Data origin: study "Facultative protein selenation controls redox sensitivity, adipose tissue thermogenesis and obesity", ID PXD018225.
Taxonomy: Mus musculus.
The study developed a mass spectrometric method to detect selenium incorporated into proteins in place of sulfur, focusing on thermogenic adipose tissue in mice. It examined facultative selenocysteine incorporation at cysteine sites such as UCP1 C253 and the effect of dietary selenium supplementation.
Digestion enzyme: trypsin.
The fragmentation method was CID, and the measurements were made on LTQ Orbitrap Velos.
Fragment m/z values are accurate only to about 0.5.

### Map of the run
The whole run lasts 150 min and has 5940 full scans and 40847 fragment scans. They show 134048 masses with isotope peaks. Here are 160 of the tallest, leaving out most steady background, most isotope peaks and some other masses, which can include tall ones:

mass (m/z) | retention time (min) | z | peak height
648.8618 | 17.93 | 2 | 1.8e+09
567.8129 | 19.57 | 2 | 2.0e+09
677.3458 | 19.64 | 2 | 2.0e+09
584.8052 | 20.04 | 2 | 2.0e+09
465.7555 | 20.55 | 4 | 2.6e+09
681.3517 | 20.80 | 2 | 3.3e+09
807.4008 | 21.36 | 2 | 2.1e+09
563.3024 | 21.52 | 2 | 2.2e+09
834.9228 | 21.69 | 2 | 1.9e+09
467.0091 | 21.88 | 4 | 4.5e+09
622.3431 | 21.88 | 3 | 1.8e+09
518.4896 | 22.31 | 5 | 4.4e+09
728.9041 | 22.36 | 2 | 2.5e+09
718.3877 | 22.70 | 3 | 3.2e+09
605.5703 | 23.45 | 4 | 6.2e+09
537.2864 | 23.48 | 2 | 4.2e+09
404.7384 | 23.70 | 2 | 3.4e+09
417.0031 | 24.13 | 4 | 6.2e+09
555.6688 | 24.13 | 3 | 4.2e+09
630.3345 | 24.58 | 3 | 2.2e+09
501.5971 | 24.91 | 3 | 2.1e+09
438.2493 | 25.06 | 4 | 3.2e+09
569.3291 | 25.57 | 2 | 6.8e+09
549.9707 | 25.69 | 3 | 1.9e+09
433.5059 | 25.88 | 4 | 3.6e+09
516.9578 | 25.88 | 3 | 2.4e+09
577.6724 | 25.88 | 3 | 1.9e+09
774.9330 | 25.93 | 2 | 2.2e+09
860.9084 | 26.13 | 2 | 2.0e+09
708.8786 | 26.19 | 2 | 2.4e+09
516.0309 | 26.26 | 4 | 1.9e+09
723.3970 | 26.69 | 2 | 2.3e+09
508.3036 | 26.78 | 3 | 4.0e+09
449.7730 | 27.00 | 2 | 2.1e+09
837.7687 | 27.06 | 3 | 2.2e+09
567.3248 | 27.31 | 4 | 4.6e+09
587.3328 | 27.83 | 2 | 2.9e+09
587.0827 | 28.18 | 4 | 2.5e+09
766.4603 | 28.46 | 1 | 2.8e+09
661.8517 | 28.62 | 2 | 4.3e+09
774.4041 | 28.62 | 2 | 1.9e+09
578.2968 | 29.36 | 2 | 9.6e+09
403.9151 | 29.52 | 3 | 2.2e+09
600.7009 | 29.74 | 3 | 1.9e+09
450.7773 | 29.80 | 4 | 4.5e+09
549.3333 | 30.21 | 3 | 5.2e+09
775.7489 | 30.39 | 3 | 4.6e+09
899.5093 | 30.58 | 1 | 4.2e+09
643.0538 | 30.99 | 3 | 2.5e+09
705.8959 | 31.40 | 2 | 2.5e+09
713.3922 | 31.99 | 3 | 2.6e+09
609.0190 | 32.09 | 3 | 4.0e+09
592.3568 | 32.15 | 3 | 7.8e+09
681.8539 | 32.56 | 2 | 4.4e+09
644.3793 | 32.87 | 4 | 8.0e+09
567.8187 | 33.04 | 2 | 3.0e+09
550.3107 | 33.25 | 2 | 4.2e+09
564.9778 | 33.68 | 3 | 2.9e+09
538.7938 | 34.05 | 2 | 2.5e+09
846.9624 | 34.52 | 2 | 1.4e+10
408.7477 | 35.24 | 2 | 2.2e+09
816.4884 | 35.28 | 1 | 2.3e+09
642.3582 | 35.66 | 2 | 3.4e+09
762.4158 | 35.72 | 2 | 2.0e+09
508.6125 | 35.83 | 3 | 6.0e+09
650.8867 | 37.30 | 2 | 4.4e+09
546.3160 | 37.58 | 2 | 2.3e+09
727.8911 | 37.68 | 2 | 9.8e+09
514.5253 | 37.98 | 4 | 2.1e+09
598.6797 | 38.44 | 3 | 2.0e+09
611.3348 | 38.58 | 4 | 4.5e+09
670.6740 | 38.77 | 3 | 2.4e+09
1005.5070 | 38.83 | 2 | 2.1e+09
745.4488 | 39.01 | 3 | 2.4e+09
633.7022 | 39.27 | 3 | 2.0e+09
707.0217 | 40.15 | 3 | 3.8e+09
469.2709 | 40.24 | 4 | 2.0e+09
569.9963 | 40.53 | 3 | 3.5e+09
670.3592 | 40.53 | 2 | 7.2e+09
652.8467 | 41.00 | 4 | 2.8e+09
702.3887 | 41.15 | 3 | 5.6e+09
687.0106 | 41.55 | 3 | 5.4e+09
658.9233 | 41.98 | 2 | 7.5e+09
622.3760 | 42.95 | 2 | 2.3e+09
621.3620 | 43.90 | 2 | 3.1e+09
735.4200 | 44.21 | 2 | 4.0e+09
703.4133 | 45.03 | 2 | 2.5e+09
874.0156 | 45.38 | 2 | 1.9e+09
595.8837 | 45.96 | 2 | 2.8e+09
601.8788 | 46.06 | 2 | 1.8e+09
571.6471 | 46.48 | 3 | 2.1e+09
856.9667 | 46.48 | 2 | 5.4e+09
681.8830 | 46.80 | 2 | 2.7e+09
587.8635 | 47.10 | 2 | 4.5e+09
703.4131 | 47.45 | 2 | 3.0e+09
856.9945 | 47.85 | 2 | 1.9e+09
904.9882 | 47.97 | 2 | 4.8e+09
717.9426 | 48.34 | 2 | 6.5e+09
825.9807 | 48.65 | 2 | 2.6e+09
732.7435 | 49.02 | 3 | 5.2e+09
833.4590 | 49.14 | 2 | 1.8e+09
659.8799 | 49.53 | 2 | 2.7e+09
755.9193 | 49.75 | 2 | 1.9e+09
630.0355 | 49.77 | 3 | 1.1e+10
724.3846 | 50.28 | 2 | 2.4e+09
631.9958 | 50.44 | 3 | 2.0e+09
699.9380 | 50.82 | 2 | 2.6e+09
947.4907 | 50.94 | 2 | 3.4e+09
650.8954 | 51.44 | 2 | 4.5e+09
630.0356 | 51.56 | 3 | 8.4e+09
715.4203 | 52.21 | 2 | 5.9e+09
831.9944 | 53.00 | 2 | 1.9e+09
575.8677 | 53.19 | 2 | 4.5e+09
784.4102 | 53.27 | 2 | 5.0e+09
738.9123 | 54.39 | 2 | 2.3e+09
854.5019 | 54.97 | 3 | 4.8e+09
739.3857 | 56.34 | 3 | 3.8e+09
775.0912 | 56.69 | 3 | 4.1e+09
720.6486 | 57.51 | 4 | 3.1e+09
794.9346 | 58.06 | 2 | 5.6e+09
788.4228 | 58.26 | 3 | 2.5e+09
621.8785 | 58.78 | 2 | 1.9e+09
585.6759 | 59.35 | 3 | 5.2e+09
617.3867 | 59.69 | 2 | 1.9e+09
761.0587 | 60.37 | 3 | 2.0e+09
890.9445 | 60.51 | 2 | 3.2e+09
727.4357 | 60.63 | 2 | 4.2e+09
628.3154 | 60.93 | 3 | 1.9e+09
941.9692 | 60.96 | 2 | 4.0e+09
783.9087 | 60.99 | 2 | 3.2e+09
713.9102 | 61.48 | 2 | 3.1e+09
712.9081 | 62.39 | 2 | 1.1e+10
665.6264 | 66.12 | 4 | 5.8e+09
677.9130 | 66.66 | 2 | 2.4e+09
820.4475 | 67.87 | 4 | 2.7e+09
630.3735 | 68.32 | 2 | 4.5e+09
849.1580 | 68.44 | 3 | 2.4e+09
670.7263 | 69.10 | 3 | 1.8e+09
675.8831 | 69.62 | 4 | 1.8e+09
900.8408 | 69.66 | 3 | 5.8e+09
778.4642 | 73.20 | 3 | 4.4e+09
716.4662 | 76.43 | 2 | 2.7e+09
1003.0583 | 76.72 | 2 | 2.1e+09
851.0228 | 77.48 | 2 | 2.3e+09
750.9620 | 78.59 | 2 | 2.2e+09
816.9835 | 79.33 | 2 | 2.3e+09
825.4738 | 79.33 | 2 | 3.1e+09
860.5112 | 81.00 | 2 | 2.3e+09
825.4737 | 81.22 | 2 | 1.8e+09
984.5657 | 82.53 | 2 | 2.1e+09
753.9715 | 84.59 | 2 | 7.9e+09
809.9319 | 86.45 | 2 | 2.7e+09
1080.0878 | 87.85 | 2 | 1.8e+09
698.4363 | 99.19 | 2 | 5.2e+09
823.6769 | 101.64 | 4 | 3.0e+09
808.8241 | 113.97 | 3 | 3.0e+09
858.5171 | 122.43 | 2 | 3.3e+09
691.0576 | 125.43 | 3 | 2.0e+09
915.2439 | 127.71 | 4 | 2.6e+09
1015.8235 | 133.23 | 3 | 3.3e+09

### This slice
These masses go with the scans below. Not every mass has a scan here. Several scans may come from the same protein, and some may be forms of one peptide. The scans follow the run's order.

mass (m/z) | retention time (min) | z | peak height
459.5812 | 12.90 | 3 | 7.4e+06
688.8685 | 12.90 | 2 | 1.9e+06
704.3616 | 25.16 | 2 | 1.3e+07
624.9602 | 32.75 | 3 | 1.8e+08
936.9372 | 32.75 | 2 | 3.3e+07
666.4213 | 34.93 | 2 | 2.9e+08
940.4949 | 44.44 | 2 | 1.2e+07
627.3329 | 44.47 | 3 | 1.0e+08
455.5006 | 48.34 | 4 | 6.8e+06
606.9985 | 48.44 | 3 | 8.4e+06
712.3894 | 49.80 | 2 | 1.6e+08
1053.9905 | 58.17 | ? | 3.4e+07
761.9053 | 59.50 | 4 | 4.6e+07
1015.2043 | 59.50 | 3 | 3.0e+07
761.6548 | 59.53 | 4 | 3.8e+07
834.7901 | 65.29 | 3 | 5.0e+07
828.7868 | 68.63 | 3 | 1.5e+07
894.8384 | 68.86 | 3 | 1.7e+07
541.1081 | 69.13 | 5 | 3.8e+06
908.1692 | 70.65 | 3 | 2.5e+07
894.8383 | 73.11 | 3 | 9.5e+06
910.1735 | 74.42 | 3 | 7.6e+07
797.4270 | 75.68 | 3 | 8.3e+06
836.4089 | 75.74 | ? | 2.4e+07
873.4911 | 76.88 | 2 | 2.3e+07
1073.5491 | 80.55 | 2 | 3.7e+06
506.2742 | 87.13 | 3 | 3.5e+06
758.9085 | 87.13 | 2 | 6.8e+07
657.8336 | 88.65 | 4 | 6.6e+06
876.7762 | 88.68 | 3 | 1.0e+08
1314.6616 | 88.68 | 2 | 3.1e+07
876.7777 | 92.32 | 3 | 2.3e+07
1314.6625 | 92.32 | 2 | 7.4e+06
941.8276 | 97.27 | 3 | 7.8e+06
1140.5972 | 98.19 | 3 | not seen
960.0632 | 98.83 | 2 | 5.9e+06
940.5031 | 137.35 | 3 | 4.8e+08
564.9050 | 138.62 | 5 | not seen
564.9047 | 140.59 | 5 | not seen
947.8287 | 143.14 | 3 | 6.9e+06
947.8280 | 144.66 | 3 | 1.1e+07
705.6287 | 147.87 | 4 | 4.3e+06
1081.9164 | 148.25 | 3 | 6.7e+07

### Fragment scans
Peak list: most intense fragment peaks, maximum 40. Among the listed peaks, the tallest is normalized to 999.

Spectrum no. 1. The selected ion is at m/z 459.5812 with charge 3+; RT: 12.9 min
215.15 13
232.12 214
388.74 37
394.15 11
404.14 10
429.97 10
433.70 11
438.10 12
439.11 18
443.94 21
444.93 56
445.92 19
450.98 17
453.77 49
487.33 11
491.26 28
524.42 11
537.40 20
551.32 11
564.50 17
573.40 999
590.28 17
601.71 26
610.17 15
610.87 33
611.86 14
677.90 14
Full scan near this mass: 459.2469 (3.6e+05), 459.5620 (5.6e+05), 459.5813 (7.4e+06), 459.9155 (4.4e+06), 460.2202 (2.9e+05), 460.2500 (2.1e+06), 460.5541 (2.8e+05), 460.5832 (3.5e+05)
Rank 1: (+229.16)-RNWTVSGDGR
Est. probability: 0.99
Could also be: none found
From: Ubiquinol-cytochrome-c reductase complex assembly factor 3 (Uqcc3, Q8K2T4)
Marked peaks:
y2+: 232.12
b5++: 443.94
prec-H2O+++: 453.77
y5+: 491.26
b8++: 573.40
b9++: 601.71

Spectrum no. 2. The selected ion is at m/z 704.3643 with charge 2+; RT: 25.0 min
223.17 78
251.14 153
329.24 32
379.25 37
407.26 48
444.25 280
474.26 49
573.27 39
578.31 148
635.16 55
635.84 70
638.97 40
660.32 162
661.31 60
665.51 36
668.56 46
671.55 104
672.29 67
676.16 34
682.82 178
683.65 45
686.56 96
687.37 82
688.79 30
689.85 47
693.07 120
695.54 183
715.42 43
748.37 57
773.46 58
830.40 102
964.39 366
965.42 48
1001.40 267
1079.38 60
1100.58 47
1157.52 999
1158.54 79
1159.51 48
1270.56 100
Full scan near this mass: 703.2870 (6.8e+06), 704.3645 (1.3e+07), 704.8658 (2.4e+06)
Rank 1: HIGVC(+125.05)ISVANNR
Est. probability: 0.90
Could also be: HLGVC(+125.05)ISVANNR (0.10)
From: Heterogeneous nuclear ribonucleoprotein Q (Syncrip, Q7TMK9)
Marked peaks for the leading candidate:
a2+: 223.17
b2+: 251.14
a4+: 379.25
b4+: 407.26
y4+: 474.26
y5+: 573.27
b5+: 635.16
y11++: 635.84
y6+: 660.32
y6+ 13C: 661.31
prec-H2O++: 695.54
b6+: 748.37
y7+: 773.46
y8+: 1001.40
y9+: 1100.58
y10+: 1157.52
y10+ 13C: 1158.54
y11+: 1270.56

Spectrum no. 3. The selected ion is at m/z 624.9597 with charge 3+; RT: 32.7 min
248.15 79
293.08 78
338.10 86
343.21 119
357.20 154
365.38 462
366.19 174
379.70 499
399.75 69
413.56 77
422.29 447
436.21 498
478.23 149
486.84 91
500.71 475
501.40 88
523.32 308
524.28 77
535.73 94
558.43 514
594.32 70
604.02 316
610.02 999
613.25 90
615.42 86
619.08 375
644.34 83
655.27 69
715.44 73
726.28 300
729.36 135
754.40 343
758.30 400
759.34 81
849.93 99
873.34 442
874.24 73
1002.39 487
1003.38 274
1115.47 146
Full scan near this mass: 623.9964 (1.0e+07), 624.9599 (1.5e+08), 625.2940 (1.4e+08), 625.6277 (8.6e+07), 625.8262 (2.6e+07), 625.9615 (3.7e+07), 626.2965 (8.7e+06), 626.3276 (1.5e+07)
Rank 1: (+229.16)-C(+125.05)HYIEDNC(+125.05)LQR
Est. probability: 0.99
Could also be: none found
From: ATP synthase subunit s, mitochondrial (Dmac2l, Q9CRA7)
Marked peaks:
y5++ or b3++: 379.70
b4++: 436.21
b5++: 500.71
y8++ or b6++: 558.43
b7++: 615.42
prec-H2O+++: 619.08
y4+: 644.34
b8++: 729.36
y5+ or b3+: 758.30
b10++: 849.93
y6+: 873.34
y6+ 13C: 874.24
y7+: 1002.39
y7+ 13C: 1003.38
y8+ or b6+: 1115.47

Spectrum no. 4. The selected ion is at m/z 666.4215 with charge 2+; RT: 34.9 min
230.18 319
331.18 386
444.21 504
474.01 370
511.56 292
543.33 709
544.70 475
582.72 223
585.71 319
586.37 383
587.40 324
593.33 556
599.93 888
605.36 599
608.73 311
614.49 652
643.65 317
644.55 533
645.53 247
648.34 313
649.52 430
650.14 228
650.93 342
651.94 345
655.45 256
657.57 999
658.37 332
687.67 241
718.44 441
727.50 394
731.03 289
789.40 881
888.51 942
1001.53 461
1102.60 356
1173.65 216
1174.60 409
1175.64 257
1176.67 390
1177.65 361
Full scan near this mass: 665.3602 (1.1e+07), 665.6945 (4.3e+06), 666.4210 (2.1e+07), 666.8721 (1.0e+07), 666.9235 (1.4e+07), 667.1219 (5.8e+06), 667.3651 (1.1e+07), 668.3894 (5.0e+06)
Rank 1: (+229.16)-K(+229.16)SAQAGRR
Est. probability: 0.35
Could also be: none found
From: Ubiquinol-cytochrome c reductase core protein 1 (Uqcrc1, A0A0A6YWX6), if the peptide is right
Marked peaks:
y4++: 230.18
y2+: 331.18
prec-H2O++: 657.57
y6+: 658.37
b3-H2O+: 727.50
b6+: 1001.53

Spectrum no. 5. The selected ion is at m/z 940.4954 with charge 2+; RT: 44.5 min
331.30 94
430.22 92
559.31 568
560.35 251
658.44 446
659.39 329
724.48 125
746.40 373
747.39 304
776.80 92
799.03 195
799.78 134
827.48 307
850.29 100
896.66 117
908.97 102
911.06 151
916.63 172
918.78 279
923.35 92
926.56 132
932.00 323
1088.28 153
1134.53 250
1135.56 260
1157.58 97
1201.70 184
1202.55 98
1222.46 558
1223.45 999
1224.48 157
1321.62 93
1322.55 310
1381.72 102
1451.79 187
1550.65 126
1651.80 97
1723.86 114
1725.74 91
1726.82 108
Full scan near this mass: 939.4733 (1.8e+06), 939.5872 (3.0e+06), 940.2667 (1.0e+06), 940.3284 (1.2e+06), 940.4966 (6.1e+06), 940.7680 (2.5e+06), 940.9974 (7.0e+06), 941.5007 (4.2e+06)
Rank 1: (+229.16)-TVEVPTYDFVTHSR
Est. probability: 0.90
Could also be: none found
From: Uridine-cytidine kinase 1 (Uck1, P52623)
Marked peaks:
b1+: 331.30
b2+: 430.22
b3+: 559.31
b3+ 13C: 560.35
b4+: 658.44
y6+: 746.40
b8+: 1134.53
y10+: 1222.46
y11+: 1321.62

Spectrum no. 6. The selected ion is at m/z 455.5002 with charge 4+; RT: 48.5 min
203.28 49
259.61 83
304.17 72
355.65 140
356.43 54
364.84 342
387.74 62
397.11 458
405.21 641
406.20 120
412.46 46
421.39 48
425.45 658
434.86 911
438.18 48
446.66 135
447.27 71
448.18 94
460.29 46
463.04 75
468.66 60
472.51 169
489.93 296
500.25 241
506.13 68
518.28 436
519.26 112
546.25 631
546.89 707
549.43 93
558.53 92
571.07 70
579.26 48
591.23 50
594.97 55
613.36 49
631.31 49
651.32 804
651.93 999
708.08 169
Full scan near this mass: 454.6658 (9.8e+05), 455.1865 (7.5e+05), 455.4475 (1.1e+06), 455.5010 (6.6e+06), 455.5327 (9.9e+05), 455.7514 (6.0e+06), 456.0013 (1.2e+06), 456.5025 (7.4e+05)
Rank 1: (+229.16)-DDMIHHLPLLTER
Est. probability: 0.99
Could also be: none found
From: MKIAA0225 protein (Nup205, Q6ZQG1)
Marked peaks:
y3++: 203.28
y4++: 259.61
y2+: 304.17
y6++: 364.84
b8+++: 397.11
y3+: 405.21
y3+ 13C: 406.20
b9+++: 434.86
b2+: 460.29
b10+++: 472.51
b6++ or y8++: 489.93
y4-H2O+ or b11-H2O+++: 500.25
y4+: 518.28
y4+ 13C: 519.26
b7++: 546.25
y9-H2O++ or b12+++: 549.43
y9++: 558.53
b3+: 591.23
b8++: 594.97
y5-H2O+: 613.36
y5+: 631.31
b9++: 651.32
b10++: 708.08

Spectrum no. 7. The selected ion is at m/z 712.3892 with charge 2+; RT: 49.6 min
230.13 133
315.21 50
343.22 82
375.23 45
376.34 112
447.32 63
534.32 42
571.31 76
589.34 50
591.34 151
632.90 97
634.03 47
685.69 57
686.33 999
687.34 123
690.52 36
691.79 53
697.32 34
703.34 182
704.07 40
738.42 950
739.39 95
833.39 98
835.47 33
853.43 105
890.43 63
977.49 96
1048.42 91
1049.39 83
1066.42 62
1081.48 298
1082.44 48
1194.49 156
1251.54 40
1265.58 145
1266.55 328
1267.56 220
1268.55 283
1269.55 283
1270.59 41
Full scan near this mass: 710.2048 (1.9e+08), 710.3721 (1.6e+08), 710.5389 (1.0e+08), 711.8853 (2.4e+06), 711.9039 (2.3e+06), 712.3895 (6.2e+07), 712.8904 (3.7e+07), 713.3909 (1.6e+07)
Rank 1: (+229.16)-LC(+125.05)DFGSAK(+229.16)
Est. probability: 0.99
Could also be: none found
From: Glycogen synthase kinase-3 beta (Gsk3b, Q9WV60) (or a close relative)
Marked peaks:
a1+: 315.21
b1+: 343.22
y1+: 376.34
y2+: 447.32
y3+: 534.32
b2+: 571.31
y4+: 591.34
b3+: 686.33
b3+ 13C: 687.34
prec-H2O++: 703.34
y5+: 738.42
y5+ 13C: 739.39
b4+: 833.39
y6-H2O+: 835.47
y6+: 853.43
b5+: 890.43
b6+: 977.49
b7+: 1048.42
y7+: 1081.48
y7+ 13C: 1082.44

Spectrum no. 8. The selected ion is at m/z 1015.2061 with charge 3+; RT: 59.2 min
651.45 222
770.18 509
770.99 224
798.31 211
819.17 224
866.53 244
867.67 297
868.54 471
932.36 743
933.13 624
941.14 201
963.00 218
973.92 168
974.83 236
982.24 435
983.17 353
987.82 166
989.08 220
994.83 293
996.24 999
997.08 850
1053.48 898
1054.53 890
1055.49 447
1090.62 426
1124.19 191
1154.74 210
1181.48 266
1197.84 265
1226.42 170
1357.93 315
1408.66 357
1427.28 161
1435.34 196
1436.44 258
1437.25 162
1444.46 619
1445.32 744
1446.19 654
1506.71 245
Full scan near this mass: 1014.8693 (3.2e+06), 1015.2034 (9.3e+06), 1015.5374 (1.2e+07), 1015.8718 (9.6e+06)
Rank 1: (+229.16)-TTSFAESC(+125.05)K(+229.16)PVQQPSAFGSMK(+229.16)
Est. probability: 0.90
Could also be: none found
From: Glycogen synthase kinase-3 beta (Gsk3b, Q9WV60)
Marked peaks:
y4+: 651.45
b9++ or y16+++: 770.18
y5+: 798.31
y13++ or b12++: 932.36
b13++: 996.24
y8+: 1053.48
b8+ or y9+: 1181.48
y11+: 1408.66

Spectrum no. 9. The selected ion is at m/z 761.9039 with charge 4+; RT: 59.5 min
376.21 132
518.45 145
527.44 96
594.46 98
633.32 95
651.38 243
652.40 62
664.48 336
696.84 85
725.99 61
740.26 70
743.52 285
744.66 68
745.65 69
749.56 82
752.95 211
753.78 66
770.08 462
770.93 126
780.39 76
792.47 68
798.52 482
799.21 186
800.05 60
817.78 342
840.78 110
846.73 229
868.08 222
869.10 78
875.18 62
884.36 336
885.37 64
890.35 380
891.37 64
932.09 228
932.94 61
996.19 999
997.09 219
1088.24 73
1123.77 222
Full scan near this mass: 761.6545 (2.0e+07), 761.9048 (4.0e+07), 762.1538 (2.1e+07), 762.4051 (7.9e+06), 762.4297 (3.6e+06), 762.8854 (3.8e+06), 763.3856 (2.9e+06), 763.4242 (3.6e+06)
Rank 1: (+229.16)-TTSFAESC(+125.05)K(+229.16)PVQQPSAFGSMK(+229.16) with an M+1 precursor
Est. probability: 0.80
Could also be: (+229.16)-TTSFAESC(+125.05)K(+229.16)PVQQ(+0.98)PSAFGSMK(+229.16) (0.05)
From: Glycogen synthase kinase-3 beta (Gsk3b, Q9WV60)
Marked peaks for the leading candidate:
y1+: 376.21
y8++: 527.44
y3+: 594.46
y4-H2O+: 633.32
y4+: 651.38
y4+ 13C: 652.40
b9++ or y16+++: 770.08
y5-H2O+: 780.39
y5+: 798.52
b11++: 868.08
y13++ or b12++: 932.09
b13++: 996.19
b15++: 1088.24
b16++: 1123.77

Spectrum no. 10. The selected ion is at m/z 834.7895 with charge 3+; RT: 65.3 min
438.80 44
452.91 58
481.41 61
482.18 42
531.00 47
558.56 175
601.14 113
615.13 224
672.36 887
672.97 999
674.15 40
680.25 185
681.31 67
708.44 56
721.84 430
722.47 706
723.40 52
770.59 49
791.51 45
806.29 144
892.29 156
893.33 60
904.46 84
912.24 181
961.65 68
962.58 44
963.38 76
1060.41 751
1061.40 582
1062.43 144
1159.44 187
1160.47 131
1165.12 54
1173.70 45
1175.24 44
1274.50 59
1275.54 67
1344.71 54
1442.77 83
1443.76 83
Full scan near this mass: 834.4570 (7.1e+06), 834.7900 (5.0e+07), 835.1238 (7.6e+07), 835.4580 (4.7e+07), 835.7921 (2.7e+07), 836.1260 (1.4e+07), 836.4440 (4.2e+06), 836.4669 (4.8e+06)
Rank 1: (+229.16)-K(+229.16)GFIGPGIDVPAPDMSTGER
Est. probability: 0.99
Could also be: none found
From: Glutamate dehydrogenase 1, mitochondrial (Glud1, P26443)
Marked peaks:
b4++: 452.91
b5++: 481.41
b7++: 558.56
b8++: 615.13
b9++: 672.36
y6+: 680.25
y6+ 13C: 681.31
b10++: 721.84
b11++: 770.59
b3+: 791.51
b12++: 806.29
y8+: 892.29
y8+ 13C: 893.33
b4+: 904.46
b14++: 912.24
b5+: 961.65
b5+ 13C: 962.58
y9+: 963.38
y10+: 1060.41
y10+ 13C: 1061.40
y11+: 1159.44
y11+ 13C: 1160.47
y12+: 1274.50
b10+: 1442.77
b10+ 13C: 1443.76

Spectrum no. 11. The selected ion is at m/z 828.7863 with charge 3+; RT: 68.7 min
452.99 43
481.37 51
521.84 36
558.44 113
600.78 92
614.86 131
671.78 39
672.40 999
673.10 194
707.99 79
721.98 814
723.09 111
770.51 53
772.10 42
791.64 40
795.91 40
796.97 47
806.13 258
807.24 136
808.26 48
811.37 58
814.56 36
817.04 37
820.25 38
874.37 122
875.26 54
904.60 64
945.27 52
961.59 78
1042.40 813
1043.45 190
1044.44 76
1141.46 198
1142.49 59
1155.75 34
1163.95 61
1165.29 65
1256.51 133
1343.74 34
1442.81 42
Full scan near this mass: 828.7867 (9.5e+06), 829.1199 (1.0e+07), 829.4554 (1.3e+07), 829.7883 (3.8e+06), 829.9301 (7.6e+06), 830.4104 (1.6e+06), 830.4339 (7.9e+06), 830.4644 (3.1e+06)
Rank 1: (+229.16)-K(+229.16)GFIGPGIDVPAPD(-18.01)MSTGER
Est. probability: 0.35
Could also be: (+229.16)-K(+229.16)GFIGPGIDVPAPDMSTGE(-18.01)R (0.20); (+229.16)-K(+229.16)GFIGPGIDVPAPDMS(-18.01)TGER (0.15); (+229.16)-K(+229.16)GFIGPGIDVPAPDMST(-18.01)GER (0.15)
From: Glutamate dehydrogenase 1, mitochondrial (Glud1, P26443)
Marked peaks for the leading candidate:
b4++: 452.99
b5++: 481.37
y10++: 521.84
b7++: 558.44
b8++: 614.86
b9++: 672.40
b10++: 721.98
b11++: 770.51
b12-H2O++: 796.97
b12++: 806.13
y8+: 874.37
y8+ 13C: 875.26
b4+: 904.60
y9+: 945.27
b5+: 961.59
y10+: 1042.40
y10+ 13C: 1043.45
y11+: 1141.46
y11+ 13C: 1142.49
b19++: 1155.75
y12+: 1256.51
b9+: 1343.74
b10+: 1442.81

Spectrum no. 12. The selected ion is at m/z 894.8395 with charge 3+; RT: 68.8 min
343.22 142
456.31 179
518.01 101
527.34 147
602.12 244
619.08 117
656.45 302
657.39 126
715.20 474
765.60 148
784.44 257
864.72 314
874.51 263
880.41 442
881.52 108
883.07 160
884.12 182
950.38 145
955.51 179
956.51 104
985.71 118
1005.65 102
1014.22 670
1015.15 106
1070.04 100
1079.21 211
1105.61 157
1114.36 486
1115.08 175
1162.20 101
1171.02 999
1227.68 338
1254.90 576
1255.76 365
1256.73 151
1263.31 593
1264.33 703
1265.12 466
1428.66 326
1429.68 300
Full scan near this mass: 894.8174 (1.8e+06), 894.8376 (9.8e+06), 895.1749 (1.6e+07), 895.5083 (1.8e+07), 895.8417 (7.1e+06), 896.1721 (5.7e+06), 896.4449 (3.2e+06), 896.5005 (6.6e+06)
Rank 1: (+229.16)-IIAEGANGPTTPEAD(-18.01)K(+229.16)IFLER
Est. probability: 0.50
Could also be: (+229.16)-IIAEGANGPTTPE(-18.01)ADK(+229.16)IFLER (0.15); (+229.16)-IIAEGANGPTTPEADK(+229.16)IFLE(-18.01)R (0.10)
From: Glutamate dehydrogenase 1, mitochondrial (Glud1, P26443), if the peptide is right
Marked peaks for the leading candidate:
b1+: 343.22
b2+: 456.31
y6++: 518.01
b3+: 527.34
y8++: 602.12
b11-H2O++: 619.08
b4+: 656.45
b4+ 13C: 657.39
y10++: 715.20
y11++: 765.60
b6+: 784.44
y13++: 864.72
b7-H2O+: 880.41
b7-H2O+ 13C: 881.52
y14-H2O++: 884.12
y15++: 950.38
b8+: 955.51
b8+ 13C: 956.51
y16++: 985.71
y17++: 1014.22
y18-NH3++ or y18-H2O++: 1070.04
y19++: 1114.36
y20++: 1171.02
b20++: 1254.90
y10+: 1428.66
y10+ 13C: 1429.68

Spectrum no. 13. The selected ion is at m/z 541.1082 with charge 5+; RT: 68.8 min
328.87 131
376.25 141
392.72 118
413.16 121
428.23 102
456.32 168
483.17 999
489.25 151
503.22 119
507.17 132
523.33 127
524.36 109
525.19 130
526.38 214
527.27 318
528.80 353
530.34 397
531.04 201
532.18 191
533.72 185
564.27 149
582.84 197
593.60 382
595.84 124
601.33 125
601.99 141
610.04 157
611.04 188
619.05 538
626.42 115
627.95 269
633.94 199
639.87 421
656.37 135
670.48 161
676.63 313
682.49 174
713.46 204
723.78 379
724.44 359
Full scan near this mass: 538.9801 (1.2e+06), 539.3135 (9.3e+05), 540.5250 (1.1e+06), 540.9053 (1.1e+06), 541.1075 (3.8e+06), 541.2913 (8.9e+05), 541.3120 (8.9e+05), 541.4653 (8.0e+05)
Rank 1: (+229.16)-IIAEGANGPTTPEADK(+229.16)IFLER with an M+1 precursor
Est. probability: 0.98
Could also be: none found
From: Glutamate dehydrogenase 1, mitochondrial (Glud1, P26443)
Marked peaks:
a2+: 428.23
b2+: 456.32
y10+++: 483.17
b3+: 527.27
y4+: 564.27
b11-H2O++: 619.05
b11++: 627.95
y15+++: 639.87
b4+: 656.37
b12++: 676.63
b5+: 713.46
y10++: 723.78

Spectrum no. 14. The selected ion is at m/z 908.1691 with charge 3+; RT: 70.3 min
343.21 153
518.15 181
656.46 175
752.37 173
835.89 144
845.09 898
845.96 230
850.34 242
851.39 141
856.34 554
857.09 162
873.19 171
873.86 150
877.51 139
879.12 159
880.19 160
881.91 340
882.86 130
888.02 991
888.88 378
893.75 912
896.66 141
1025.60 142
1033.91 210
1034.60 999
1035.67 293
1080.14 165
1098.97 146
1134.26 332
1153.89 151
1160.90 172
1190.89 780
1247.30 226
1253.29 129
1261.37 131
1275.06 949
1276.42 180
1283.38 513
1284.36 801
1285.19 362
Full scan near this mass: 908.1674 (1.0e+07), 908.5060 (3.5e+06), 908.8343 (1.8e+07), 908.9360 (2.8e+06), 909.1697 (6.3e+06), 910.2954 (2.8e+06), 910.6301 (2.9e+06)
Rank 1: no reliable match

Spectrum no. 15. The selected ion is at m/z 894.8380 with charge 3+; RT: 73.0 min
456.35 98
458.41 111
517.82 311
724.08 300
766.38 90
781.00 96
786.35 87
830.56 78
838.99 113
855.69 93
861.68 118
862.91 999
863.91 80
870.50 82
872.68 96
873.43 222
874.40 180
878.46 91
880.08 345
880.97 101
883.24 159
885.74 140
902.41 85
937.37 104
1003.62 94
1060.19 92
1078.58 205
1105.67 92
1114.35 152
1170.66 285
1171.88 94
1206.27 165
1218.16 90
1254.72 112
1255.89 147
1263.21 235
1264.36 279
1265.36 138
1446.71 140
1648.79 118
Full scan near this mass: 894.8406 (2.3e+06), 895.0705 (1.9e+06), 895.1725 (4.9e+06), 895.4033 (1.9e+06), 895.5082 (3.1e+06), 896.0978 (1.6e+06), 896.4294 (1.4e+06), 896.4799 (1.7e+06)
Rank 1: (+229.16)-IIAE(-18.01)GANGPTTPEADK(+229.16)IFLER
Est. probability: 0.85
Could also be: none found
From: Glutamate dehydrogenase 1, mitochondrial (Glud1, P26443)
Marked peaks:
b2+: 456.35
y6++ or b9++: 517.82
y10++: 724.08
b6+: 766.38
y20+++: 781.00
y13++: 873.43
b7+: 880.08
b7+ 13C: 880.97
y14++: 902.41
b8+: 937.37
b16++: 1003.62
b17++: 1060.19
y18++: 1078.58
y19++: 1114.35
y20++: 1170.66
b20++: 1254.72
y10+: 1446.71
y12+ or b15+: 1648.79

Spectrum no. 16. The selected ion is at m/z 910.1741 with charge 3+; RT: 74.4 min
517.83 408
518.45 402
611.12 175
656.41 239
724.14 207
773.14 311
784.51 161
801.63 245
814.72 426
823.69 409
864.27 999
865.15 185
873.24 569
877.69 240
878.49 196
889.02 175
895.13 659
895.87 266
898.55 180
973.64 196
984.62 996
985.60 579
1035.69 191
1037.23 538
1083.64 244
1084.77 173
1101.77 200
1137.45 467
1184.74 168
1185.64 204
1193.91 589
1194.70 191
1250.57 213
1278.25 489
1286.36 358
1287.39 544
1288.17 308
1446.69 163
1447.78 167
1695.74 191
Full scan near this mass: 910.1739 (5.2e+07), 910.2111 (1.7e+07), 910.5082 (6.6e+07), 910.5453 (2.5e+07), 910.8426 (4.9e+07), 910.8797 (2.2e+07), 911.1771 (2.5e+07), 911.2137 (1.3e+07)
Rank 1: (+229.16)-IIAEGANGPT(+27.99)TPEADK(+229.16)IFLER
Est. probability: 0.20
Could also be: (+229.16)-IIAEGANGPTT(+27.99)PEADK(+229.16)IFLER (0.20)
From: Glutamate dehydrogenase 1, mitochondrial (Glud1, P26443), if the peptide is right
Marked peaks for the leading candidate:
y6++: 517.83
y8++ or y14+++: 611.12
b4+: 656.41
y10++: 724.14
b6+: 784.51
b7+: 898.55
b9-NH3+: 1035.69
y17++: 1037.23
y18++: 1101.77
y19++: 1137.45
y20-H2O++: 1184.74
y20++: 1193.91
y10+: 1446.69
y10+ 13C: 1447.78

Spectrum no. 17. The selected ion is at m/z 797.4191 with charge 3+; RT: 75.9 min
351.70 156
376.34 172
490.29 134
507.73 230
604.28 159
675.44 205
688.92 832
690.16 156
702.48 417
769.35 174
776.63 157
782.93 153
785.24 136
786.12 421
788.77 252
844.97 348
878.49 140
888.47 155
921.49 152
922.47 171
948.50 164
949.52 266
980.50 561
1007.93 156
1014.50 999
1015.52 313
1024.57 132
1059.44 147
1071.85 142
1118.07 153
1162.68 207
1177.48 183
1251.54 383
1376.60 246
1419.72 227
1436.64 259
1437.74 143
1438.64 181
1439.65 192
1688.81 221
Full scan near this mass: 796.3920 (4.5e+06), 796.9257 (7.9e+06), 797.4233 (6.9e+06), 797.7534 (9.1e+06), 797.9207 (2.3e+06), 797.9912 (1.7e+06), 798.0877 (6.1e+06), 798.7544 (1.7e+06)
Rank 1: (+229.16)-DLLTENVPYC(+125.05)DAPTQK(+229.16)
Est. probability: 0.90
Could also be: none found
From: Complex III assembly factor LYRM7 (Lyrm7, Q9DA03)
Marked peaks:
y4++: 351.70
y1+: 376.34
y9++: 688.92
y4+: 702.48
b12++: 844.97
y6+: 888.47
b15++: 1007.93
b7+: 1014.50
b7+ 13C: 1015.52
y9+: 1376.60
b12+: 1688.81

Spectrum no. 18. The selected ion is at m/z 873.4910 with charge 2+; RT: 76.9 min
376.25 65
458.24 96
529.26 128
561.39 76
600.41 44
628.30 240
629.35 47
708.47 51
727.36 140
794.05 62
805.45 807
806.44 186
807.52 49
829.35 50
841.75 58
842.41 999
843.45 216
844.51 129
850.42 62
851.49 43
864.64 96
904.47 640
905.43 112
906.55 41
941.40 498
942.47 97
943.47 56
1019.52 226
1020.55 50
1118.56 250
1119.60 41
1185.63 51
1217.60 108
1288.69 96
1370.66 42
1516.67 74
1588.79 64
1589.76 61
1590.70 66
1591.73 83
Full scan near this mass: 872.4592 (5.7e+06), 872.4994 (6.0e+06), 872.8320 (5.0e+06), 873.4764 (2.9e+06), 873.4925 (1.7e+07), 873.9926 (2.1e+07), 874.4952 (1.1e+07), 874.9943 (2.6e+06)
Rank 1: (+229.16)-C(+125.05)AVVDVPFGGAK(+229.16)
Est. probability: 0.99
Could also be: none found
From: Glutamate dehydrogenase 1, mitochondrial (Glud1, P26443)
Marked peaks:
y1+: 376.25
b1+: 458.24
b2+: 529.26
y4+: 561.39
b3+: 628.30
b3+ 13C: 629.35
y5+: 708.47
b4+: 727.36
y6+: 805.45
y6+ 13C: 806.44
b5+: 842.41
b5+ 13C: 843.45
prec-H2O++: 864.64
y7+: 904.47
y7+ 13C: 905.43
b6+: 941.40
b6+ 13C: 942.47
y8+: 1019.52
y9+: 1118.56
y9+ 13C: 1119.60
b8+: 1185.63
y10+: 1217.60
y11+: 1288.69
b11+: 1370.66

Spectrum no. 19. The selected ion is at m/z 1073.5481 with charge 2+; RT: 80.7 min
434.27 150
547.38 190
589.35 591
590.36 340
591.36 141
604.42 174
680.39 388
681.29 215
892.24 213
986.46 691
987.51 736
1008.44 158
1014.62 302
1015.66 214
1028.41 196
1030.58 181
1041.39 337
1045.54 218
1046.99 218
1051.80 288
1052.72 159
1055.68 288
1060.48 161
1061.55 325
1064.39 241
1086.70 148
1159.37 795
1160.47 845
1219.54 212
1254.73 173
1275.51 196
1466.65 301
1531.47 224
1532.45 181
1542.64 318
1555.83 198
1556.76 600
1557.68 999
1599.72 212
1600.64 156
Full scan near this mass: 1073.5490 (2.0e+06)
Rank 1: unidentified

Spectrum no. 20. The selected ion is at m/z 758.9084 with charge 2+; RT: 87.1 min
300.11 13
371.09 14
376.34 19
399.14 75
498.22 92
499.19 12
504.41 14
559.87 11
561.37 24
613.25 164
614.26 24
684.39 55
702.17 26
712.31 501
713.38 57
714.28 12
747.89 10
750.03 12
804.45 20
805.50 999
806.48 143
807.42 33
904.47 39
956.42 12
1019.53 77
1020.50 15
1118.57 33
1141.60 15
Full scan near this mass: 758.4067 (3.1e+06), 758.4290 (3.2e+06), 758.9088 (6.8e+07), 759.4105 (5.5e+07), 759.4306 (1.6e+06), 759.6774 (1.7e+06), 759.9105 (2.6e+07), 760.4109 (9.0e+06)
Against scan 18, the neutral mass is about 229.17 Da lighter. Recurring here: that scan's y1+, y4+, y6+, y7+, y8+ and y9+. Shifted by that mass: that scan's b2+ to 300.11, b3+ to 399.14, b4+ to 498.22, b5+ to 613.25, b6+ to 712.31.
Rank 1: C(+125.05)AVVDVPFGGAK(+229.16)
Est. probability: 0.99
Could also be: none found
From: Glutamate dehydrogenase 1, mitochondrial (Glud1, P26443)
Marked peaks:
b2+: 300.11
y1+: 376.34
b3+: 399.14
b4+: 498.22
b4+ 13C: 499.19
y3+: 504.41
y4+: 561.37
b5+: 613.25
b5+ 13C: 614.26
a6+: 684.39
b6+: 712.31
b6+ 13C: 713.38
y6+: 805.50
y6+ 13C: 806.48
y7+: 904.47
b8+: 956.42
y8+: 1019.53
y8+ 13C: 1020.50
y9+: 1118.57
b11+: 1141.60

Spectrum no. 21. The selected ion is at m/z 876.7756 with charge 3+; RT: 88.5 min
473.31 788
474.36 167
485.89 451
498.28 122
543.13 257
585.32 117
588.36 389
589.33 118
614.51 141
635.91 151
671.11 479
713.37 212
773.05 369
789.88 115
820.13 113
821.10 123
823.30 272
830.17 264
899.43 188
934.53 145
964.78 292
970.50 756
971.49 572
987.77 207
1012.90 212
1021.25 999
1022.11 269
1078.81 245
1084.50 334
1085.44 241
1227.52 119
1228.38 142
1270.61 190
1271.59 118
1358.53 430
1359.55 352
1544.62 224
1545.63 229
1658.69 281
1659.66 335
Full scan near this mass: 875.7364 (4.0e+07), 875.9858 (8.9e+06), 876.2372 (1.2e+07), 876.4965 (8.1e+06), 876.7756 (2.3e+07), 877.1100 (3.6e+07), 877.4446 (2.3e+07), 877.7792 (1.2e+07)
Rank 1: (+229.16)-C(+125.05)VGVGESDGSIWNPDGIDPK(+229.16)
Est. probability: 0.90
Could also be: none found
From: Glutamate dehydrogenase 1, mitochondrial (Glud1, P26443)
Marked peaks:
y2+: 473.31
y2+ 13C: 474.36
y7++: 485.89
y3+: 588.36
y3+ 13C: 589.33
y9++: 635.91
b11-H2O++: 671.11
b4+: 713.37
b12++: 773.05
b13++: 830.17
b6+: 899.43
b16++: 964.78
y7+: 970.50
y7+ 13C: 971.49
b17++: 1021.25
b18++: 1078.81
y8+: 1084.50
y8+ 13C: 1085.44
b10-H2O+: 1227.52
y9+: 1270.61
y9+ 13C: 1271.59
b11+: 1358.53
b11+ 13C: 1359.55
b12+: 1544.62
b12+ 13C: 1545.63
b13+: 1658.69
b13+ 13C: 1659.66

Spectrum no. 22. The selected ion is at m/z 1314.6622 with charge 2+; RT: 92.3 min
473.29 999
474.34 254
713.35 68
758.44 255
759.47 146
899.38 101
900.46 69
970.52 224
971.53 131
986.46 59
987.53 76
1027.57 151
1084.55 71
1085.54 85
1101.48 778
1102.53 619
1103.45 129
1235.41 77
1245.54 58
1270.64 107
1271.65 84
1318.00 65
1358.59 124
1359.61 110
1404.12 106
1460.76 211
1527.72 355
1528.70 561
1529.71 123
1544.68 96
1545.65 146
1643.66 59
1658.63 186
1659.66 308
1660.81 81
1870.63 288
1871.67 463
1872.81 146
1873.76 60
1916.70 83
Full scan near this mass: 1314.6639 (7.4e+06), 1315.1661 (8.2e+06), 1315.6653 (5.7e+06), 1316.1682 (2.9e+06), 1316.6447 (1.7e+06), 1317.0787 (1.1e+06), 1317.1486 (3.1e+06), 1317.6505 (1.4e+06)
Same neutral mass as scan 21, in a different charge state, but 4 min later. The peaks in common include that scan's b6+, b11+, b12+, b13+, y2+, y7+, y8+ and y9+.
Rank 1: (+229.16)-C(+125.05)VGVGESDGSIWNPDGIDPK(+229.16)
Est. probability: 0.99
Could also be: none found
From: Glutamate dehydrogenase 1, mitochondrial (Glud1, P26443)
Marked peaks:
y2+: 473.29
y2+ 13C: 474.34
b4+: 713.35
y5+: 758.44
y5+ 13C: 759.47
b6+: 899.38
b6+ 13C: 900.46
y7+: 970.52
y7+ 13C: 971.53
b7+: 986.46
y18-H2O++: 1027.57
y8+: 1084.55
b8+: 1101.48
b8+ 13C: 1102.53
b10+: 1245.54
y9+: 1270.64
y9+ 13C: 1271.65
b11+: 1358.59
b11+ 13C: 1359.61
y12+: 1527.72
b12+: 1544.68
b13+: 1658.63

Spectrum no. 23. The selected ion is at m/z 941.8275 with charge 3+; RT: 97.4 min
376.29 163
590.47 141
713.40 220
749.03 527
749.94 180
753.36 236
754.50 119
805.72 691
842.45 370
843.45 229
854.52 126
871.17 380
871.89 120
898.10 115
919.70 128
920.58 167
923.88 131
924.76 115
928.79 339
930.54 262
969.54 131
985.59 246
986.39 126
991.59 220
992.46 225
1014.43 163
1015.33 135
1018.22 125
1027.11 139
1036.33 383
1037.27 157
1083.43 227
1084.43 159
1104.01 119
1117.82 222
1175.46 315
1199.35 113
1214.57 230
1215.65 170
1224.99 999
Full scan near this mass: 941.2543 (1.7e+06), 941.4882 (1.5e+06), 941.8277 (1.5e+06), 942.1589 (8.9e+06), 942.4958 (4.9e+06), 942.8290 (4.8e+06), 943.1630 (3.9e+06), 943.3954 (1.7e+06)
Rank 1: (+229.16)-QFHSIPATWQALMDNTYDVK(+229.16)
Est. probability: 0.99
Could also be: none found
From: Neurobeachin like 1 (Nbeal1, E9PYP2)
Marked peaks:
y1+: 376.29
y3+: 590.47
b10++: 713.40
b11++: 749.03
y4+: 753.36
y4+ 13C: 754.50
b12++: 805.72
b5+: 842.45
b5+ 13C: 843.45
y5+: 854.52
b13++: 871.17
b14++: 928.79
b15++: 985.59
y15++: 991.59
b7-H2O+: 992.46
b16-H2O++: 1027.11
b16++: 1036.33
y7+: 1083.43
y7+ 13C: 1084.43
b17++: 1117.82
b18++: 1175.46
y8+: 1214.57
y8+ 13C: 1215.65
b19++: 1224.99

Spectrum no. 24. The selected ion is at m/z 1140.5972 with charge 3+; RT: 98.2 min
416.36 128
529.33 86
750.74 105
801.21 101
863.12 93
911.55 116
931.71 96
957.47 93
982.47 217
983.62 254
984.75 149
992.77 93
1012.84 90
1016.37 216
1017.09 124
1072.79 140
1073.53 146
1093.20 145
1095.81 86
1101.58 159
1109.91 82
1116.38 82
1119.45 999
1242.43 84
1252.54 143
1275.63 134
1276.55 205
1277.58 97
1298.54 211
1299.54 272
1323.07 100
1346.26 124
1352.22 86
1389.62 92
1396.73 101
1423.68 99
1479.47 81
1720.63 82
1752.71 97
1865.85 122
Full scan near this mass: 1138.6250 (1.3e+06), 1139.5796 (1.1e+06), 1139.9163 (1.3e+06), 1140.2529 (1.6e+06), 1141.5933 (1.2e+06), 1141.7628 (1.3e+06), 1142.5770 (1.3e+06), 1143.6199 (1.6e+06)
Rank 1: (+229.16)-GQK(+229.16)PELQM(+15.99)LTVSEDLPFDN(+0.98)VEGGVWR
Est. probability: 0.50
Could also be: (+229.16)-GQ(+0.98)K(+229.16)PELQM(+15.99)LTVSEDLPFDNVEGGVWR (0.20); (+229.16)-GQK(+229.16)PELQ(+0.98)M(+15.99)LTVSEDLPFDNVEGGVWR (0.05)
From: Alpha-mannosidase 2x (Man2a2, Q8BRK9), if the peptide is right
Marked peaks for the leading candidate:
b9++: 750.74
b10++: 801.21
b14++: 1016.37
b15++: 1072.79
b18++: 1252.54
y11+: 1276.55
y11+ 13C: 1277.58
y12+: 1389.62
b21++: 1423.68
y15+: 1720.63

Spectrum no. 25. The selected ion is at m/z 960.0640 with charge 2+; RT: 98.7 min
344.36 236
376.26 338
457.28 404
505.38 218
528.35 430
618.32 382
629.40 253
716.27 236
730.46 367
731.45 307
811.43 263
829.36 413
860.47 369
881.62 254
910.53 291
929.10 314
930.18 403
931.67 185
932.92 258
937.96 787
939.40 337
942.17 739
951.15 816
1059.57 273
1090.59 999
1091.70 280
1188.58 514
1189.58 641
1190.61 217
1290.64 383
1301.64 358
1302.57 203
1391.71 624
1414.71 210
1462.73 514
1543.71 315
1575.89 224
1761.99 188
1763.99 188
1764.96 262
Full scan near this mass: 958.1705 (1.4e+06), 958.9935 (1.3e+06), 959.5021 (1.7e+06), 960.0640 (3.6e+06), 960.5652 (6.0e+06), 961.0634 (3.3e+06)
Rank 1: (+229.16)-NLATTVTEEILEK(+229.16)
Est. probability: 0.99
Could also be: none found
From: a variant or close relative of Heterogeneous nuclear ribonucleoprotein Q (Syncrip, Q7TMK9)
Marked peaks:
y1+: 376.26
b2+: 457.28
y2+: 505.38
b3+: 528.35
y3+: 618.32
b4+: 629.40
b5+: 730.46
y4+: 731.45
b6-H2O+: 811.43
b6+: 829.36
y5+: 860.47
prec-H2O++: 951.15
b8+: 1059.57
y7+: 1090.59
y7+ 13C: 1091.70
b9+: 1188.58
y8+: 1189.58
y8+ 13C: 1190.61
y9+: 1290.64
b10+: 1301.64
b10+ 13C: 1302.57
y10+: 1391.71
b11+: 1414.71
y11+: 1462.73
b12+: 1543.71
y12+: 1575.89

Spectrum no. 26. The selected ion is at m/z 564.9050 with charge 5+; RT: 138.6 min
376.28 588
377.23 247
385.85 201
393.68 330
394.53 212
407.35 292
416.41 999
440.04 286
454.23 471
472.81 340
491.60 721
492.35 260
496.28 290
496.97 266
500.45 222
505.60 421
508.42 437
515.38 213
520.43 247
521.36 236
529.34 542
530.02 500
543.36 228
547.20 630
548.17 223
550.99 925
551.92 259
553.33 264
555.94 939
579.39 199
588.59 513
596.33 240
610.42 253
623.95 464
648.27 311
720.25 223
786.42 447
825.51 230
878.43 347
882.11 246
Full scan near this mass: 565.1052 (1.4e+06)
Rank 1: (+229.16)-VYEGSILEADC(+125.05)DILIPAASEK(+229.16) with an M+1 precursor
Est. probability: 0.90
Could also be: none found
From: Glutamate dehydrogenase 1, mitochondrial (Glud1, P26443)
Marked peaks:
y1+: 376.28
y6++: 416.41
b2+: 492.35
b12++: 825.51
b6+: 878.43
b13++: 882.11

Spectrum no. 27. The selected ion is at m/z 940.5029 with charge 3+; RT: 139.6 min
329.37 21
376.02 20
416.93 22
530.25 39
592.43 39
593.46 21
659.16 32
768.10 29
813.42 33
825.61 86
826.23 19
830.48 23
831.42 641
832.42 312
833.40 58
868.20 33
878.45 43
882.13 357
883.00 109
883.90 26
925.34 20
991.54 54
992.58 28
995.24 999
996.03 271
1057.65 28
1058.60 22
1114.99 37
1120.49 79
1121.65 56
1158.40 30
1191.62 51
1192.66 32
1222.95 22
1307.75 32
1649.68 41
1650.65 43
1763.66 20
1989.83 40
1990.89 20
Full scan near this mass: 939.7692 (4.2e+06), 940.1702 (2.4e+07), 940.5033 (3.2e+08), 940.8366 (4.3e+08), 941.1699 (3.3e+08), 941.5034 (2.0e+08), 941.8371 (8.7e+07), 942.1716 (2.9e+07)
Rank 1: (+229.16)-VYEGSILEADC(+125.05)DILIPAASEK(+229.16)
Est. probability: 0.99
Could also be: none found
From: Glutamate dehydrogenase 1, mitochondrial (Glud1, P26443)
Marked peaks:
b1+: 329.37
y3+: 592.43
b11++: 768.10
y6-H2O+: 813.42
b12++: 825.61
y6+: 831.42
y6+ 13C: 832.42
b6+: 878.45
b13++: 882.13
b7+: 991.54
b7+ 13C: 992.58
b15++: 995.24
y8+: 1057.65
y8+ 13C: 1058.60
b8+: 1120.49
b8+ 13C: 1121.65
b9+: 1191.62
b9+ 13C: 1192.66
b12+: 1649.68
b12+ 13C: 1650.65

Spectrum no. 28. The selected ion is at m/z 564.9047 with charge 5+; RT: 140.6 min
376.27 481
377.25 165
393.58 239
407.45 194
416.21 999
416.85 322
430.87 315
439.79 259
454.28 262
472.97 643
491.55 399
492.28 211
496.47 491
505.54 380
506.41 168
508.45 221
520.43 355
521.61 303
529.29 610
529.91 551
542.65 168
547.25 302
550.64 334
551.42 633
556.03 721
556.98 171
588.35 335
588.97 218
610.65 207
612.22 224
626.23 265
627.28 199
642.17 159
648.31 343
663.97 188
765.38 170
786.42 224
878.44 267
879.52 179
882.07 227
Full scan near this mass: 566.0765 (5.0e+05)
Rank 1: (+229.16)-VYEGSILEADC(+125.05)DILIPAASEK(+229.16) with an M+1 precursor
Est. probability: 0.90
Could also be: none found
From: Glutamate dehydrogenase 1, mitochondrial (Glud1, P26443)
Marked peaks:
y1+: 376.27
y1+ 13C: 377.25
y7++: 472.97
b2+: 492.28
y2+: 505.54
y2+ 13C: 506.41
b5+: 765.38
b6+: 878.44
b6+ 13C: 879.52
b13++: 882.07

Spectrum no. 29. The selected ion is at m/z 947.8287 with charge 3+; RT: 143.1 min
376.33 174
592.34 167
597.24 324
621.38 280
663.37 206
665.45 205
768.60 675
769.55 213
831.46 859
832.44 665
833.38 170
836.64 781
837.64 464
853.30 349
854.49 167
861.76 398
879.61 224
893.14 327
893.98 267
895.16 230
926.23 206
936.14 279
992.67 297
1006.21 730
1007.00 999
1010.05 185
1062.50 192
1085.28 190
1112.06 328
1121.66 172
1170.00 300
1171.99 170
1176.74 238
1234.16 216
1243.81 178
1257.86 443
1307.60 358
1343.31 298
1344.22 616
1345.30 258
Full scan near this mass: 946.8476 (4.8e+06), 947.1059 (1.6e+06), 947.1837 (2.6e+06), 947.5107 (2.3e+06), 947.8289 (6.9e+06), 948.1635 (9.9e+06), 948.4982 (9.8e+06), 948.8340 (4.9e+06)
Rank 1: (+229.16)-VYEGSILEADC(+125.05)DILIPAASEK(+229.16) plus a sodium ion in place of a proton (+21.982 Da), site not determined
Est. probability: 0.40
Could also be: none found
From: Glutamate dehydrogenase 1, mitochondrial (Glud1, P26443), if the peptide is right
Marked peaks:
y1+: 376.33
y3+: 592.34
b3+: 621.38
y4+: 663.37
y11++: 768.60
y6+: 831.46
b12++: 836.64
y13++: 861.76
b13++: 893.14
y14++: 926.23
b15++: 1006.21
y10+: 1307.60

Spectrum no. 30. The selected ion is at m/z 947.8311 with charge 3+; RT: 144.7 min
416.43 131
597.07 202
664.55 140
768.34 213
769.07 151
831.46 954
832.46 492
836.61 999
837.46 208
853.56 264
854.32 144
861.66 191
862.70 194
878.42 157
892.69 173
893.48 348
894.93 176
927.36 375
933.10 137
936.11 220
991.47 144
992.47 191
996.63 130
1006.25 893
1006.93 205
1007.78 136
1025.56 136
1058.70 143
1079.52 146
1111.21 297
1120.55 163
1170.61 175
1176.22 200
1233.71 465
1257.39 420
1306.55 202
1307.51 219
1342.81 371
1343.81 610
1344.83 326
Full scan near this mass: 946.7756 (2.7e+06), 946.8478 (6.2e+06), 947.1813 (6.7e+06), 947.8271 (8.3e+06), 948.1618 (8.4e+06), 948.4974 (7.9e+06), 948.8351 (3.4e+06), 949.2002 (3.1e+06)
Rank 1: no confident match

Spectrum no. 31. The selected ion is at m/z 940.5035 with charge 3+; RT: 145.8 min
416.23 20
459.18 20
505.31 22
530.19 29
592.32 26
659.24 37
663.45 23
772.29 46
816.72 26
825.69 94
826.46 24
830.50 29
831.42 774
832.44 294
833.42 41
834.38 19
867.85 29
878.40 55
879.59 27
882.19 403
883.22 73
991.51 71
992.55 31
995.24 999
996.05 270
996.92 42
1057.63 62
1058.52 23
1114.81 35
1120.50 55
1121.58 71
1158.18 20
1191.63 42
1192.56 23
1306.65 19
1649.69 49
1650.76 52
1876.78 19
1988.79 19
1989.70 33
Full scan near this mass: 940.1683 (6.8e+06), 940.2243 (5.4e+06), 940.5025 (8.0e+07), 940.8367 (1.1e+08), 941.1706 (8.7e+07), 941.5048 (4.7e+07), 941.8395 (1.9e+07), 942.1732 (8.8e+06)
Same precursor as scan 27, but 6 min later. Shared peaks include scan 27's b9+, b12+, b12++, b13++, b15++, y3+, y6+ and y8+.
Rank 1: (+229.16)-VYEGSILEADC(+125.05)DILIPAASEK(+229.16)
Est. probability: 0.99
Could also be: none found
From: Glutamate dehydrogenase 1, mitochondrial (Glud1, P26443)
Marked peaks:
y2+: 505.31
y3+: 592.32
y4+: 663.45
b12++: 825.69
y6+: 831.42
y6+ 13C: 832.44
b6+: 878.40
b6+ 13C: 879.59
b13++: 882.19
b7+: 991.51
b7+ 13C: 992.55
b15++: 995.24
y8+: 1057.63
y8+ 13C: 1058.52
b18++: 1114.81
b8+: 1120.50
b19++: 1158.18
b9+: 1191.63
b9+ 13C: 1192.56
b10+: 1306.65
b12+: 1649.69
b12+ 13C: 1650.76

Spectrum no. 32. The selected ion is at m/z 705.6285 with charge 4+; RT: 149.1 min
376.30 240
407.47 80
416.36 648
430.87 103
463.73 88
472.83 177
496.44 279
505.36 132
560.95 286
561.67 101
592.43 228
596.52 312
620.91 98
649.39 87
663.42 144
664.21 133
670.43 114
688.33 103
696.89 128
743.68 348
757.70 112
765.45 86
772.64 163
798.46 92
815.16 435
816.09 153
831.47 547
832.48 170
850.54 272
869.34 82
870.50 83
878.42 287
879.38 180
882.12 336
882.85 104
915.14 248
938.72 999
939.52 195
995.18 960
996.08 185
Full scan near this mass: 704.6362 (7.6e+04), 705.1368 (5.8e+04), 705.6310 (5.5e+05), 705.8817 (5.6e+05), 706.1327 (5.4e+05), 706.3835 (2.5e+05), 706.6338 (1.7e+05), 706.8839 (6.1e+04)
The same neutral mass as scan 27, in a different charge state, but 10 min later. The peaks in common include scan 27's b6+, b13++, b15++, y3+ and y6+.
Rank 1: (+229.16)-VYEGSILEADC(+125.05)DILIPAASEK(+229.16)
Est. probability: 0.99
Could also be: none found
From: Glutamate dehydrogenase 1, mitochondrial (Glud1, P26443)
Marked peaks:
y1+: 376.30
y6-H2O++: 407.47
y6++: 416.36
y7++: 472.83
y2+: 505.36
y3+: 592.43
b9++: 596.52
y4+: 663.42
y11++: 757.70
b5+: 765.45
y12++: 815.16
y6+: 831.47
y6+ 13C: 832.48
y13++ or a6+: 850.54
b6+: 878.42
b6+ 13C: 879.38
b13++: 882.12
y14++: 915.14
b14++: 938.72
b15++: 995.18

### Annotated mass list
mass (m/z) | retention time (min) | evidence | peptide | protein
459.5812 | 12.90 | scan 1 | (+229.16)-RNWTVSGDGR | Uqcc3
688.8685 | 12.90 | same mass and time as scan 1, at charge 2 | (+229.16)-RNWTVSGDGR | Uqcc3
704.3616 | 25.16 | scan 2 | HIGVC(+125.05)ISVANNR | Syncrip
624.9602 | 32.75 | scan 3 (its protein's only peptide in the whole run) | (+229.16)-C(+125.05)HYIEDNC(+125.05)LQR | Dmac2l (rests on one peptide)
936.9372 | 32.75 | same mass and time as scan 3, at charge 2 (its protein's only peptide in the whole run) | (+229.16)-C(+125.05)HYIEDNC(+125.05)LQR | Dmac2l (rests on one peptide)
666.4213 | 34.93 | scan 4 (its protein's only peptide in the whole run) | (+229.16)-K(+229.16)SAQAGRR (only a guess) | Uqcrc1, if the peptide is right (rests on one peptide)
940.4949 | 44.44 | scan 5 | (+229.16)-TVEVPTYDFVTHSR | Uck1
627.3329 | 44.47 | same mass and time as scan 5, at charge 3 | (+229.16)-TVEVPTYDFVTHSR | Uck1
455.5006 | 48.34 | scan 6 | (+229.16)-DDMIHHLPLLTER | Nup205
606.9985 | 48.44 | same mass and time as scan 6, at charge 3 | (+229.16)-DDMIHHLPLLTER | Nup205
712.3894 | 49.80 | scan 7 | (+229.16)-LC(+125.05)DFGSAK(+229.16) | Gsk3b (or a close relative)
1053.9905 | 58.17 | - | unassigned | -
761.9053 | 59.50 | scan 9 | (+229.16)-TTSFAESC(+125.05)K(+229.16)PVQQPSAFGSMK(+229.16) with an M+1 precursor (uncertain) | Gsk3b
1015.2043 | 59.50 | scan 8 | (+229.16)-TTSFAESC(+125.05)K(+229.16)PVQQPSAFGSMK(+229.16) | Gsk3b
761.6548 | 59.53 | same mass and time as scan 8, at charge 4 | (+229.16)-TTSFAESC(+125.05)K(+229.16)PVQQPSAFGSMK(+229.16) | Gsk3b
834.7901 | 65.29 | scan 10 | (+229.16)-K(+229.16)GFIGPGIDVPAPDMSTGER | Glud1
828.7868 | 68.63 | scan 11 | (+229.16)-K(+229.16)GFIGPGIDVPAPD(-18.01)MSTGER (site uncertain) | Glud1
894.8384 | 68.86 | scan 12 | (+229.16)-IIAEGANGPTTPEAD(-18.01)K(+229.16)IFLER (uncertain) | Glud1, if the peptide is right
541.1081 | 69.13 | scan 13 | (+229.16)-IIAEGANGPTTPEADK(+229.16)IFLER with an M+1 precursor | Glud1
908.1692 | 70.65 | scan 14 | unassigned | -
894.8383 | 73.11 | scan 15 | (+229.16)-IIAE(-18.01)GANGPTTPEADK(+229.16)IFLER | Glud1
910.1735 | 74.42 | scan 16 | (+229.16)-IIAEGANGPT(+27.99)TPEADK(+229.16)IFLER (only a guess) | Glud1, if the peptide is right
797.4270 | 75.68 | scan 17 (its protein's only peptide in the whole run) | (+229.16)-DLLTENVPYC(+125.05)DAPTQK(+229.16) | Lyrm7 (rests on one peptide)
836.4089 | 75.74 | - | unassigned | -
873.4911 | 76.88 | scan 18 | (+229.16)-C(+125.05)AVVDVPFGGAK(+229.16) | Glud1
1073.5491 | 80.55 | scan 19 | unassigned | -
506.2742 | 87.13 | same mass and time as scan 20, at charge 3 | C(+125.05)AVVDVPFGGAK(+229.16) | Glud1
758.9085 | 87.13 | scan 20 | C(+125.05)AVVDVPFGGAK(+229.16) | Glud1
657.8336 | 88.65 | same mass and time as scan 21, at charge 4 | (+229.16)-C(+125.05)VGVGESDGSIWNPDGIDPK(+229.16) | Glud1
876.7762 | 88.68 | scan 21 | (+229.16)-C(+125.05)VGVGESDGSIWNPDGIDPK(+229.16) | Glud1
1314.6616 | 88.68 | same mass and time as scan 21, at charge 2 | (+229.16)-C(+125.05)VGVGESDGSIWNPDGIDPK(+229.16) | Glud1
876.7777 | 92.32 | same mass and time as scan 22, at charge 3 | (+229.16)-C(+125.05)VGVGESDGSIWNPDGIDPK(+229.16) | Glud1
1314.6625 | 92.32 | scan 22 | (+229.16)-C(+125.05)VGVGESDGSIWNPDGIDPK(+229.16) | Glud1
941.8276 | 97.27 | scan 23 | (+229.16)-QFHSIPATWQALMDNTYDVK(+229.16) | Nbeal1
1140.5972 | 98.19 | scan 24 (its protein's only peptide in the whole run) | (+229.16)-GQK(+229.16)PELQM(+15.99)LTVSEDLPFDN(+0.98)VEGGVWR (only a guess) | Man2a2, if the peptide is right (rests on one peptide)
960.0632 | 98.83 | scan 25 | (+229.16)-NLATTVTEEILEK(+229.16) | a variant or close relative of Syncrip
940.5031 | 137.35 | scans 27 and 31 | (+229.16)-VYEGSILEADC(+125.05)DILIPAASEK(+229.16) | Glud1
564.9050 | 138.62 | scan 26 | (+229.16)-VYEGSILEADC(+125.05)DILIPAASEK(+229.16) with an M+1 precursor | Glud1
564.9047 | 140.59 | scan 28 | (+229.16)-VYEGSILEADC(+125.05)DILIPAASEK(+229.16) with an M+1 precursor | Glud1
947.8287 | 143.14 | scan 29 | (+229.16)-VYEGSILEADC(+125.05)DILIPAASEK(+229.16) + a sodium ion in place of a proton (+21.982 Da) (site open) (only a guess) | Glud1, if the peptide is right
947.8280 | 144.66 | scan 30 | unassigned | -
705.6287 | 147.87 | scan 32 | (+229.16)-VYEGSILEADC(+125.05)DILIPAASEK(+229.16) | Glud1
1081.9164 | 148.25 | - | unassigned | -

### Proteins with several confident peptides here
- Scans 2 and 25: 2 peptides of Heterogeneous nuclear ribonucleoprotein Q (Syncrip, Q7TMK9) or of its close relatives.
- Scans 7, 8 and 9: 2 peptides of Glycogen synthase kinase-3 beta (Gsk3b, Q9WV60). These scans cover residues 7-27 and 198-205 of its 420 residues. 1 of the peptides could also come from a close relative.
- Scans 10, 11, 13, 15, 18, 20, 21, 22, 26, 27, 28, 31 and 32: 5 peptides of Glutamate dehydrogenase 1, mitochondrial (Glud1, P26443). These scans cover residues 172-183, 212-231, 327-346, 366-386 and 400-420 of its 558 residues. Scans 12, 16 and 29 may belong here too.